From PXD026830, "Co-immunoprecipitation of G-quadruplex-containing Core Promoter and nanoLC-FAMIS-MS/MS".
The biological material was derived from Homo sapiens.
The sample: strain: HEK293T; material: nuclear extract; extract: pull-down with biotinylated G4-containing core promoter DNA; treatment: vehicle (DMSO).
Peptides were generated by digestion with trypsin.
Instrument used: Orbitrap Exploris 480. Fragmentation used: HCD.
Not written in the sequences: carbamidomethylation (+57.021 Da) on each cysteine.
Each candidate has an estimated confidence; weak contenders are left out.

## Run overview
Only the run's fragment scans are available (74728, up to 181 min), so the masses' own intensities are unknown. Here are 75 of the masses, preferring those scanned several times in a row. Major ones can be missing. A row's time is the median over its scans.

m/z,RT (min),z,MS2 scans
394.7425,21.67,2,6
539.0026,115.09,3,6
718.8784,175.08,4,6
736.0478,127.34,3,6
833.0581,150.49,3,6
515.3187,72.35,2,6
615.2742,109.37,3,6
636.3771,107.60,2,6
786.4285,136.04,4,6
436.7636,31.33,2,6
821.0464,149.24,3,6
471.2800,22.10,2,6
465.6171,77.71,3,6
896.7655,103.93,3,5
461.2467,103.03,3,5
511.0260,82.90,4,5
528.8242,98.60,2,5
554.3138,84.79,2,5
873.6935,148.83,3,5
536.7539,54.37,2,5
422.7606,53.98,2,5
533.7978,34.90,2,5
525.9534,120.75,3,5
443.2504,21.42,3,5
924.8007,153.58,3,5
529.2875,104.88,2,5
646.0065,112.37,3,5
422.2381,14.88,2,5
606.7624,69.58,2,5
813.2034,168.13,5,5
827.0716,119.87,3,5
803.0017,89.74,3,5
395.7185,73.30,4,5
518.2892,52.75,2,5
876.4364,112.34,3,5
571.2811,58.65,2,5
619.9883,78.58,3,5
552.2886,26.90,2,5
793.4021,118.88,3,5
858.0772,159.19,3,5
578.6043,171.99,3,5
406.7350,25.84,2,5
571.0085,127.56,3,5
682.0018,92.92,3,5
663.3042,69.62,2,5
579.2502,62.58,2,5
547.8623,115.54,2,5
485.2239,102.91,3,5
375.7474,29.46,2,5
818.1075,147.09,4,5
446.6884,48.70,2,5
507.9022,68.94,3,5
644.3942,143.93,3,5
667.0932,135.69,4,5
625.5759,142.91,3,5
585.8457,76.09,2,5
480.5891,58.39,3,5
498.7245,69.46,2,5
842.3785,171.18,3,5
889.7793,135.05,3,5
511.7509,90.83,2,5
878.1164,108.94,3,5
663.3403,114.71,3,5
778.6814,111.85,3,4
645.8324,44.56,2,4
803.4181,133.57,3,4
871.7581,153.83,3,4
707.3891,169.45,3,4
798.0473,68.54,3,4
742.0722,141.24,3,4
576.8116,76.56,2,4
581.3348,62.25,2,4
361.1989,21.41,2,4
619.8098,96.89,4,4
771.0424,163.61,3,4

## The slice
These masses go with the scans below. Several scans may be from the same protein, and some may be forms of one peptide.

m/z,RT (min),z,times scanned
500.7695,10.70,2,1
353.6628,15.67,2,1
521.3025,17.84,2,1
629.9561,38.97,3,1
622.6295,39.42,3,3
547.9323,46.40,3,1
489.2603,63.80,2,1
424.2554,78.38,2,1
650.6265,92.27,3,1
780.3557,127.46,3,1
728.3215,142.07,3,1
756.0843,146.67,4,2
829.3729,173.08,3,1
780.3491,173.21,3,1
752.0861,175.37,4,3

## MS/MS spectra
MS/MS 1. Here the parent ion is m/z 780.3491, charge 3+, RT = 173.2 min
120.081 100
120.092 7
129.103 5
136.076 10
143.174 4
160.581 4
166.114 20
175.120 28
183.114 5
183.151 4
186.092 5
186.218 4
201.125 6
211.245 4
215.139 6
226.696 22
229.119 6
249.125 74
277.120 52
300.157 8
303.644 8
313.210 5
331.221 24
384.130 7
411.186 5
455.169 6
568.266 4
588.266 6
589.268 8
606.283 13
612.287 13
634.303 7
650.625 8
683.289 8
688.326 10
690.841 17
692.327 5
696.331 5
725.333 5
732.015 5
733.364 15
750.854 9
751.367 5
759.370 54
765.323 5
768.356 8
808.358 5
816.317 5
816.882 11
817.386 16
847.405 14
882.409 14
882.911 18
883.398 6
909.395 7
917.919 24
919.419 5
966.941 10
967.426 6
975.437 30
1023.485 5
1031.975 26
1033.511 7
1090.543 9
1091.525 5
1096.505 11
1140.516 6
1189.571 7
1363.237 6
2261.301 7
Candidates, best first:
1) FELDAMDHLQSFIADCDRR (confidence 90%)
Protein: Putative RNA-binding protein Luc7-like 2 (LUC7L2, Q9Y383)
What each peak is: 120.081 (F immonium); 249.125 (a2+); 759.370 (y12++); 277.120 (b2+); 975.437 (y16++); 175.120 (y1+); 1031.975 (y17++); 331.221 (y2+); 917.919 (y15++); 166.114 (y2++); 882.911 (y14++ isotope); 690.841 (y11++); 817.386 (y13++ isotope); 882.409 (y14++); 606.283 (y4+); 1096.505 (y18++); 816.882 (y13++); 688.326 (y17+++); 750.854 (y12-NH3++); 303.644 (y4++); 650.625 (y16+++); 300.157 (internal LDA); 634.303 (y10++); 201.125 (internal LD-CO); 229.119 (internal LD); 455.169 (internal AMDH); 588.266 (y4-H2O+); 313.210 (y2-H2O+)

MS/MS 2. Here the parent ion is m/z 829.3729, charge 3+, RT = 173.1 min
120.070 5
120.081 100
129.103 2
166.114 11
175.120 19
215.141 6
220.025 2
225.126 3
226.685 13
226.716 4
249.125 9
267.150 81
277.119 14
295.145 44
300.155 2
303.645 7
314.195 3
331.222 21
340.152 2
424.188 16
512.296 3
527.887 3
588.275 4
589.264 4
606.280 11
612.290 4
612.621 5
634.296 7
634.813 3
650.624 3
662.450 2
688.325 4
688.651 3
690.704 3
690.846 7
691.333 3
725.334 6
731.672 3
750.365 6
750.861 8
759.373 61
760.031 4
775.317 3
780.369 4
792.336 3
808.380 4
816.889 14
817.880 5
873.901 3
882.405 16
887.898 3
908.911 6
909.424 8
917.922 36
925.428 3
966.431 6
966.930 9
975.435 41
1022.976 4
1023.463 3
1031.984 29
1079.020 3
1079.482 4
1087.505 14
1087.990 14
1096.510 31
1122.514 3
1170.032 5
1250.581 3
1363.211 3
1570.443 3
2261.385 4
Relative to scan 1, the neutral mass is about 147.07 Da heavier. Recurring here: that scan's y12++, y13++, y14++, y15++, y16++, y17++, y17+++ and y18++. Moved by the same mass: that scan's b2+ to 424.188 (b3+ here).
Candidates, best first:
1) FFELDAMDHLQSFIADCDRR (confidence 90%)
Protein: Putative RNA-binding protein Luc7-like 2 (LUC7L2, Q9Y383)
What each peak is: 120.081 (F immonium); 267.150 (a2+); 759.373 (y12++); 295.145 (b2+); 975.435 (y16++); 917.922 (y15++); 1096.510 (y18++); 1031.984 (y17++); 331.222 (y2+); 175.120 (y1+); 424.188 (b3+); 882.405 (y14++); 1087.990 (y18-NH3++); 816.889 (y13++); 277.119 (internal FE); 1087.505 (y18-H2O++); 606.280 (y4+); 166.114 (y2++); 966.930 (y16-NH3++); 249.125 (internal FE-CO); 909.424 (y15-NH3++); 750.861 (y12-NH3++); 634.296 (y10++); 690.846 (y11++); 303.645 (y4++); 966.431 (y16-H2O++); 750.365 (y12-H2O++); 908.911 (y15-H2O++); 1170.032 (y19++); 688.325 (y17+++); 808.380 (y13-NH3++); 588.275 (y4-H2O+); 1022.976 (y17-H2O++); 1023.463 (y17-NH3++); 792.336 (y6+); 1250.581 (y10-NH3+); 1122.514 (y9-NH3+); 775.317 (y6-NH3+); 873.901 (y14-NH3++); 314.195 (y2-NH3+); 300.155 (internal LDA)

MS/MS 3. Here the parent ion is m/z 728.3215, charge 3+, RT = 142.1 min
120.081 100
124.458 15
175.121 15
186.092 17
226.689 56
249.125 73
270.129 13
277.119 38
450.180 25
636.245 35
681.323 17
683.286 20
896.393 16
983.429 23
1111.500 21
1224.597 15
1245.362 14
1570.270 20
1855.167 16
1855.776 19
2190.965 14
Compared with scan 1, the neutral mass is about 156.08 Da lighter. Shared peaks include that scan's b2+ and y1+. Shifted by that mass, divided by the ion's charge: that scan's y12++ to 681.323 (y11++ here).
Candidates, best first:
1) FELDAMDHLQSFIADCDR (confidence 90%)
Protein: Putative RNA-binding protein Luc7-like 2 (LUC7L2, Q9Y383)
What each peak is: 120.081 (F immonium); 249.125 (a2+); 277.119 (b2+); 636.245 (y5+); 450.180 (y3+); 983.429 (y8+); 1111.500 (y9+); 681.323 (y11++); 896.393 (y7+); 1224.597 (y10+); 175.121 (y1+)

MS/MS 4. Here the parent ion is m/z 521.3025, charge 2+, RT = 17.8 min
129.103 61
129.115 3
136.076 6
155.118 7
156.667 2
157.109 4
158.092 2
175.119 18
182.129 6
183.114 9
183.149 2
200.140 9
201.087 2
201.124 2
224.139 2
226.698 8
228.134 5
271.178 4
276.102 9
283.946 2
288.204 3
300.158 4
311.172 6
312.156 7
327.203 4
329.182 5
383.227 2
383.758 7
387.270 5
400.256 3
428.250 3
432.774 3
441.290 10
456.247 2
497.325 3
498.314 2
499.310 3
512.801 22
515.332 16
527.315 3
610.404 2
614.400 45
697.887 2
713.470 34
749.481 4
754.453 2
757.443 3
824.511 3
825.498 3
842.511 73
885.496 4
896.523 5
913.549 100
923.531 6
Candidates, best first: not identified
Seems to contain ions of: KAEVVQVIR [z=2] - 175.119 (y1+); 200.140 (b2+); 288.204 (y2+); 329.182 (b3+); 387.270 (y3+); 428.250 (b4+); 515.332 (y4+); 527.315 (b5+); 614.400 (y5+); 713.470 (y6+); 842.511 (y7+); 913.549 (y8+)

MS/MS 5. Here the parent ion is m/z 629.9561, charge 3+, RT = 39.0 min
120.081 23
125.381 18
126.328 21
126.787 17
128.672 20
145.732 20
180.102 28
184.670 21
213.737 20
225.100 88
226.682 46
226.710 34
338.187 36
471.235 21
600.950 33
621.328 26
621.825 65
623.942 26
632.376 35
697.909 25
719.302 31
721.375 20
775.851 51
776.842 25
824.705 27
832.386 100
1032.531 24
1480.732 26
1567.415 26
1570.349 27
Candidates, best first:
1) SHLLNCCPHDVLSGTR and a sodium ion in place of a proton (+21.982 Da), position not fixed by the fragments (confidence 40%)
Protein: Putative RNA-binding protein Luc7-like 2 (LUC7L2, Q9Y383), if the peptide is right
What each peak is: 832.386 (y14++); 225.100 (b2+); 775.851 (y13++); 338.187 (b3+); 632.376 (y6+); 600.950 (y15+++); 719.302 (y12++); 623.942 (precursor-H2O+++)

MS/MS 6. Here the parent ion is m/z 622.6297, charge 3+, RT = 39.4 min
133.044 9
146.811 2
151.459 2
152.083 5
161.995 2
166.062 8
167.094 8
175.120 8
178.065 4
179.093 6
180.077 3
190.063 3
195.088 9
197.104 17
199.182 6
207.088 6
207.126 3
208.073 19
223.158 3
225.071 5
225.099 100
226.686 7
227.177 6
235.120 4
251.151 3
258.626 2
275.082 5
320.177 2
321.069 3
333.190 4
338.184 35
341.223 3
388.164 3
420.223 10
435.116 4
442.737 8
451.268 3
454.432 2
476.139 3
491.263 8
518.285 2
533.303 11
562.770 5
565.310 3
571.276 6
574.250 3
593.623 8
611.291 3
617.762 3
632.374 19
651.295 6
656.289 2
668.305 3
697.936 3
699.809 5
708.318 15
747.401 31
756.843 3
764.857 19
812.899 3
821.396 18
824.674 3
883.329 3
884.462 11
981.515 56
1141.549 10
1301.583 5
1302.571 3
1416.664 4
Candidates, best first:
1) SHLLNCCPHDVLSGTR (confidence 99%)
Protein: Putative RNA-binding protein Luc7-like 2 (LUC7L2, Q9Y383)
What each peak is: 225.099 (b2+); 981.515 (y9+); 338.184 (b3+); 747.401 (y7+); 764.857 (y13++); 632.374 (y6+); 821.396 (y14++); 197.104 (a2+); 708.318 (y12++); 533.303 (y5+); 884.462 (y8+); 1141.549 (y10+); 420.223 (y4+); 133.044 (C(cam) immonium); 442.737 (y8++); 491.263 (y9++); 593.623 (y15+++); 175.120 (y1+); 227.177 (internal LL); 571.276 (y10++); 207.088 (b2-H2O+); 651.295 (y11++); 199.182 (internal LL-CO); 275.082 (internal NC); 562.770 (y10-NH3++); 699.809 (y12-NH3++); 1301.583 (y11+); 235.120 (internal PH); 435.116 (internal NCC); 333.190 (y3+); 251.151 (internal HL); 207.126 (internal PH-CO); 451.268 (b4+); 321.069 (internal CC); 388.164 (internal LNC); 617.762 (b10++); 223.158 (internal HL-CO); 565.310 (b5+); 320.177 (b3-H2O+)

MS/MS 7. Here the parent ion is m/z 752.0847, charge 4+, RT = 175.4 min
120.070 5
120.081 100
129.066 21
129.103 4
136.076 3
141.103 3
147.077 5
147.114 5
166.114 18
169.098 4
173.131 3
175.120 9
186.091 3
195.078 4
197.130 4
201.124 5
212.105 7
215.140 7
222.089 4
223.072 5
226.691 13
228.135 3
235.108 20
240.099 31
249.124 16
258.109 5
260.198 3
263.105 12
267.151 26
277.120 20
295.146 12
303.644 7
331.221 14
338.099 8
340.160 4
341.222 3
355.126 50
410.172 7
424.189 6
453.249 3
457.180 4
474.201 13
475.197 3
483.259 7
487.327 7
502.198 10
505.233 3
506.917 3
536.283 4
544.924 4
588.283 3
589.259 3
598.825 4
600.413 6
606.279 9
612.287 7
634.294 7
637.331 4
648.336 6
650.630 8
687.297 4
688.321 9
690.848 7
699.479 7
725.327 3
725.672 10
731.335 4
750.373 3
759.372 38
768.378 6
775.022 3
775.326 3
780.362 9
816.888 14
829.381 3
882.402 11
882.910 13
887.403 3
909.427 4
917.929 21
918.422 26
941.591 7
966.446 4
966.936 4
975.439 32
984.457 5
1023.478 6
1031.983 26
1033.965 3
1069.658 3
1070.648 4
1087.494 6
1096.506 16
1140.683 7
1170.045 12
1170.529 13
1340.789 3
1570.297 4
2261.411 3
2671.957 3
Relative to scan 2, this peptide measures about 519.21 Da heavier. Recurring here: scan 2's y13++, y14++, y15++, y16++, y17++, y17+++, y18++ and y19++.
Candidates, best first:
1) EQDFFFELDAMDHLQSFIADCDRR (confidence 99%)
Protein: Putative RNA-binding protein Luc7-like 2 (LUC7L2, Q9Y383)
What each peak is: 120.081 (F immonium); 355.126 (b3-H2O+); 759.372 (y12++); 975.439 (y16++); 240.099 (b2-H2O+); 267.151 (internal FF-CO); 918.422 (y15++ isotope); 1031.983 (y17++); 917.929 (y15++); 235.108 (internal SF); 277.120 (internal FE); 166.114 (y2++); 249.124 (internal FE-CO); 1096.506 (y18++); 331.221 (y2+); 816.888 (y13++); 882.910 (y14++ isotope); 295.146 (internal FF); 1170.045 (y19++); 263.105 (internal DF); 882.402 (y14++); 502.198 (b4-H2O+); 688.321 (y17+++); 175.120 (y1+); 780.362 (y19+++); 606.279 (y4+); 650.630 (y16+++); 612.287 (y15+++); 303.644 (y4++); 634.294 (y10++); 690.848 (y11++); 410.172 (internal DFF); 424.189 (internal FFE); 1087.494 (y18-H2O++); 1023.478 (y17-NH3++); 258.109 (b2+); 731.335 (y18+++); 966.936 (y16-NH3++); 909.427 (y15-NH3++); 544.924 (y13+++); 966.446 (y16-H2O++); 775.326 (y6-NH3+); 589.259 (y4-NH3+); 829.381 (y20+++); 750.373 (y12-H2O++); 505.233 (internal FELD)

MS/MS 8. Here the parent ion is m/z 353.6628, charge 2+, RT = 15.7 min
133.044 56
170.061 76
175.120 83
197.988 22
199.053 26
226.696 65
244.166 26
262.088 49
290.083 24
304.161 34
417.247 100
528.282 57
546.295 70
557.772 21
Candidates, best first:
1) CEGVGGK (confidence 85%)
Protein: DnaJ homolog subfamily A member 4 (DNAJA4, Q8WW22)
What each peak is: 417.247 (y5+); 546.295 (y6+); 528.282 (y6-H2O+); 133.044 (a1+); 262.088 (a2+); 290.083 (b2+)

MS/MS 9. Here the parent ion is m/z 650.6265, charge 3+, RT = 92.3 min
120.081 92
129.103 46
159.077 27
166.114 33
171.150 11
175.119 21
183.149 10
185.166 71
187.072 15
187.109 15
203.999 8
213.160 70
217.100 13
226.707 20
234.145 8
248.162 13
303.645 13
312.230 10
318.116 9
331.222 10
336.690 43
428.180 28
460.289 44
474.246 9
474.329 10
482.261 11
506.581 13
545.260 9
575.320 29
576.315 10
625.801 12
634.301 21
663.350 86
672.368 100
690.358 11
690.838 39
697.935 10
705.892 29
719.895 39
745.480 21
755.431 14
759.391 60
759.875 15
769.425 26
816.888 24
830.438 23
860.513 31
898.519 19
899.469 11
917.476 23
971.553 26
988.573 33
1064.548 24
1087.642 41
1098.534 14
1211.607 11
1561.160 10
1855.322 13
Relative to scan 1, the neutral mass is about 389.17 Da lighter. Recurring here: that scan's y1+, y2+, y2++, y4++, y10++, y11++ and y13++.
Candidates, best first:
1) DAMDHLQSFIADCDRR (confidence 85%)
Protein: Putative RNA-binding protein Luc7-like 2 (LUC7L2, Q9Y383)
What each peak is: 120.081 (F immonium); 690.838 (y11++); 166.114 (y2++); 159.077 (a2+); 816.888 (y13++); 175.119 (y1+); 634.301 (y10++); 187.072 (b2+); 303.645 (y4++); 331.222 (y2+); 318.116 (b3+)

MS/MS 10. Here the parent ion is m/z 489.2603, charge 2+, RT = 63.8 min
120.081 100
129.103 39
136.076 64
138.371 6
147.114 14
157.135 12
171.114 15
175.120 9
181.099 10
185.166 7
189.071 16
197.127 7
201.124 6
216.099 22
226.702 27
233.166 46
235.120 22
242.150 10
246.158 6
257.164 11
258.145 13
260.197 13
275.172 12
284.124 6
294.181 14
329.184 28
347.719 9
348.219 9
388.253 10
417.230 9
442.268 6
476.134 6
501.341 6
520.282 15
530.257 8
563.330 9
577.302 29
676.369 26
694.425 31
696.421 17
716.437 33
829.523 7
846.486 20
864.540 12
Candidates, best first:
1) MGIVGPEFK (confidence 99%)
Protein: Plectin (PLEC, Q15149)
What each peak is: 120.081 (F immonium); 129.103 (y1-H2O+); 577.302 (y5+); 676.369 (y6+); 846.486 (y8+); 189.071 (b2+); 520.282 (y4+); 147.114 (y1+); 294.181 (y2+); 284.124 (internal GPE)

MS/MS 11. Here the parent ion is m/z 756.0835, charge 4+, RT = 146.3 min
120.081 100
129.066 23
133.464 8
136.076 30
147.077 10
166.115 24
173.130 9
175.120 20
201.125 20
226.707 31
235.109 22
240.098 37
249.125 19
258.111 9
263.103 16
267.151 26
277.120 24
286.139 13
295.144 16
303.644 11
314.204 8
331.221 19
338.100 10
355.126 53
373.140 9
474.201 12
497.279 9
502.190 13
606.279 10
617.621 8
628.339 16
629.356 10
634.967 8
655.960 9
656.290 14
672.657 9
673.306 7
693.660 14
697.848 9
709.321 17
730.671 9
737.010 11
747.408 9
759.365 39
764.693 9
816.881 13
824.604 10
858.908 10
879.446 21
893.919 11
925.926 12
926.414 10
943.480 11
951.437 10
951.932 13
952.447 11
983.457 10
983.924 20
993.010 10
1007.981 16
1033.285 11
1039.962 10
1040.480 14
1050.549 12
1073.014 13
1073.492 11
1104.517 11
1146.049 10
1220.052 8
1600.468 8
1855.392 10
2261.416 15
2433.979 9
Compared with scan 7, this peptide measures about 16.00 Da heavier. Shared peaks include that scan's b2+, y1+, y2+, y2++, y4+, y4++, y12++ and y13++. Moved by the same mass, divided by the ion's charge: scan 7's y15++ to 925.926, y15+++ to 617.621, y16+++ to 655.960, y17++ to 1039.962, y17+++ to 693.660.
Candidates, best first:
1) EQDFFFELDAM(ox)DHLQSFIADCDRR (confidence 90%)
Protein: Putative RNA-binding protein Luc7-like 2 (LUC7L2, Q9Y383)
What each peak is: 120.081 (F immonium); 355.126 (b3-H2O+); 759.365 (y12++); 240.098 (b2-H2O+); 166.115 (y2++); 175.120 (y1+); 331.221 (y2+); 1007.981 (y17-CH4SO++); 656.290 (y16+++ isotope); 693.660 (y17+++); 816.881 (y13++); 502.190 (b4-H2O+); 925.926 (y15++); 893.919 (y15-CH4SO++); 1104.517 (y18++); 303.644 (y4++); 606.279 (y4+); 1039.962 (y17++); 655.960 (y16+++); 258.111 (b2+); 373.140 (b3+); 617.621 (y15+++)

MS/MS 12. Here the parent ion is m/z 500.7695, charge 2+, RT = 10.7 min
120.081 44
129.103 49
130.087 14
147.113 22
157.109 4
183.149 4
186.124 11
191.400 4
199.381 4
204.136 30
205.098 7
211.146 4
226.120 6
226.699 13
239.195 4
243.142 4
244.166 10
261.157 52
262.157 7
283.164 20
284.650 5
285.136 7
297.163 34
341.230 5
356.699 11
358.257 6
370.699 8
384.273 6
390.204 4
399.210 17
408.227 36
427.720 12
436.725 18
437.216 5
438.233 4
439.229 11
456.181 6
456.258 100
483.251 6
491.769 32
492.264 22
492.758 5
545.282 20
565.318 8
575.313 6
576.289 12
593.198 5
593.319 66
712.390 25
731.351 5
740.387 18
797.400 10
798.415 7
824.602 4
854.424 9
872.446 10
Candidates, best first:
1) RLADHFGGK (confidence 99%)
Protein: Putative RNA-binding protein Luc7-like 2 (LUC7L2, Q9Y383) (or a close relative)
What each peak is: 456.258 (b4+); 593.319 (b5+); 261.157 (y3+); 129.103 (y1-H2O+); 120.081 (F immonium); 408.227 (y4+); 297.163 (b5++); 491.769 (precursor-H2O++); 204.136 (y2+); 712.390 (a6+); 147.113 (y1+); 492.264 (precursor-NH3++); 545.282 (y5+); 740.387 (b6+); 399.210 (b7++); 130.087 (y1-NH3+); 427.720 (b8++); 576.289 (b5-NH3+); 186.124 (y2-H2O+); 439.229 (b4-NH3+); 797.400 (b7+); 854.424 (b8+); 370.699 (b6++); 205.098 (internal FG); 285.136 (internal HF); 575.313 (b5-H2O+); 341.230 (b3+); 437.216 (internal LADH); 731.351 (y7+); 390.204 (b7-H2O++)

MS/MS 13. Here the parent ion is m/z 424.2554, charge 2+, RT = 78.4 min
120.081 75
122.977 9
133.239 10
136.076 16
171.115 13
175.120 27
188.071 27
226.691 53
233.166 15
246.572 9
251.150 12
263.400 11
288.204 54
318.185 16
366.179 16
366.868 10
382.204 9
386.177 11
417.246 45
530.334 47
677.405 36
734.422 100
Candidates, best first:
1) LGFIEIR (confidence 99%)
Protein: Putative RNA-binding protein Luc7-like 2 (LUC7L2, Q9Y383)
What each peak is: 734.422 (y6+); 120.081 (F immonium); 288.204 (y2+); 530.334 (y4+); 417.246 (y3+); 677.405 (y5+); 175.120 (y1+); 318.185 (b3+); 171.115 (b2+)

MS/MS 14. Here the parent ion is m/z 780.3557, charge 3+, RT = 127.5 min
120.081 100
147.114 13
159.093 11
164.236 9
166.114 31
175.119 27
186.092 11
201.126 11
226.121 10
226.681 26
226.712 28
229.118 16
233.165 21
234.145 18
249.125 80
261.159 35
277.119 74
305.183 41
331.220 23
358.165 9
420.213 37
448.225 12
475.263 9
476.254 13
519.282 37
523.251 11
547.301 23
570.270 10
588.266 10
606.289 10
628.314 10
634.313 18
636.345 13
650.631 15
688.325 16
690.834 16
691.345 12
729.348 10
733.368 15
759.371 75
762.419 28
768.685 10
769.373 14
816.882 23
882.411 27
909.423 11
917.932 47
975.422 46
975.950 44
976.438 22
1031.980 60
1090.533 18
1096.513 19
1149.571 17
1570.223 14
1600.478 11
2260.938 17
The same precursor as scan 1, but 46 min earlier. Shared peaks include that scan's y13++, y14++, y15++, y16++, y16+++, y17++, y17+++ and y18++.
Candidates, best first:
1) FELDAMDHLQSFIADCDRR (confidence 99%)
Protein: Putative RNA-binding protein Luc7-like 2 (LUC7L2, Q9Y383)
What each peak is: 120.081 (F immonium); 249.125 (a2+); 759.371 (y12++); 277.119 (b2+); 1031.980 (y17++); 917.932 (y15++); 975.422 (y16++); 261.159 (internal FI); 166.114 (y2++); 882.411 (y14++); 175.119 (y1+); 816.882 (y13++); 331.220 (y2+); 233.165 (internal FI-CO); 1096.513 (y18++); 688.325 (y17+++); 690.834 (y11++); 229.118 (internal LD); 650.631 (y16+++); 476.254 (internal LQSF); 909.423 (y15-NH3++); 201.126 (internal LD-CO); 606.289 (y4+); 570.270 (y9++); 588.266 (y4-H2O+); 358.165 (internal ELD)

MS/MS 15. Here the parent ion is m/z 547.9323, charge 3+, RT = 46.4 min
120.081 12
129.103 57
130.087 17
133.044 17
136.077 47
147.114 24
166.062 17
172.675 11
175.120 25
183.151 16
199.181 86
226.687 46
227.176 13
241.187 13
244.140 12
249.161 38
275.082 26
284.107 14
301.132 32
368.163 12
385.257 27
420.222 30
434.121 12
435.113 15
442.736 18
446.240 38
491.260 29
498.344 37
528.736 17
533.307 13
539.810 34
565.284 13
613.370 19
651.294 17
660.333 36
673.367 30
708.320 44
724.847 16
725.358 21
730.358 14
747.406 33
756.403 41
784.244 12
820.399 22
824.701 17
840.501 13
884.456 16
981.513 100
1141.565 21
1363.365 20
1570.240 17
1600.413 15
Against scan 6, the neutral mass is about 224.09 Da lighter. Recurring here: scan 6's y5+, y7+, y8+, y8++, y9+, y9++, y11++ and y12++. Moved by the same mass: that scan's b4+ to 227.176 (b2+ here).
Candidates, best first:
1) LLNCCPHDVLSGTR (confidence 99%)
Protein: Putative RNA-binding protein Luc7-like 2 (LUC7L2, Q9Y383)
What each peak is: 981.513 (y9+); 199.181 (a2+); 708.320 (y12++); 747.406 (y7+); 420.222 (y4+); 491.260 (y9++); 175.120 (y1+); 442.736 (y8++); 651.294 (y11++); 133.044 (C(cam) immonium); 884.456 (y8+); 435.113 (internal NCC); 227.176 (b2+); 533.307 (y5+)

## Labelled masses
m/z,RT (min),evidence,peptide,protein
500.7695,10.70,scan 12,RLADHFGGK,LUC7L2 (or a close relative)
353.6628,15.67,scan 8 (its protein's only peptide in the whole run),CEGVGGK,DNAJA4 (rests on one peptide)
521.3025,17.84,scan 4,not assigned,-
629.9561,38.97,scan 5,SHLLNCCPHDVLSGTR with a sodium ion in place of a proton (+21.982 Da) (unlocalised) (only a guess),"LUC7L2, if the peptide is right"
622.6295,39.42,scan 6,SHLLNCCPHDVLSGTR,LUC7L2
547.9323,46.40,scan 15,LLNCCPHDVLSGTR,LUC7L2
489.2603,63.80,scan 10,MGIVGPEFK,PLEC
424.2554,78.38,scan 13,LGFIEIR,LUC7L2
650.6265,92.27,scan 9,DAMDHLQSFIADCDRR,LUC7L2
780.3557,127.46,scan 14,FELDAMDHLQSFIADCDRR,LUC7L2
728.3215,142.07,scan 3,FELDAMDHLQSFIADCDR,LUC7L2
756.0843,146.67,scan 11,EQDFFFELDAM(ox)DHLQSFIADCDRR,LUC7L2
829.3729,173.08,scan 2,FFELDAMDHLQSFIADCDRR,LUC7L2
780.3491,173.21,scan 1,FELDAMDHLQSFIADCDRR,LUC7L2
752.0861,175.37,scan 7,EQDFFFELDAMDHLQSFIADCDRR,LUC7L2

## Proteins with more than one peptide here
- Scans 1, 2, 3, 6, 7, 9, 11, 12, 13, 14 and 15: 9 peptides of Putative RNA-binding protein Luc7-like 2 (LUC7L2, Q9Y383). These scans cover residues 38-53, 77-100, 205-213 and 216-222 of its 392 residues. 1 of the peptides could also come from a close relative. Scan 5 may belong here too.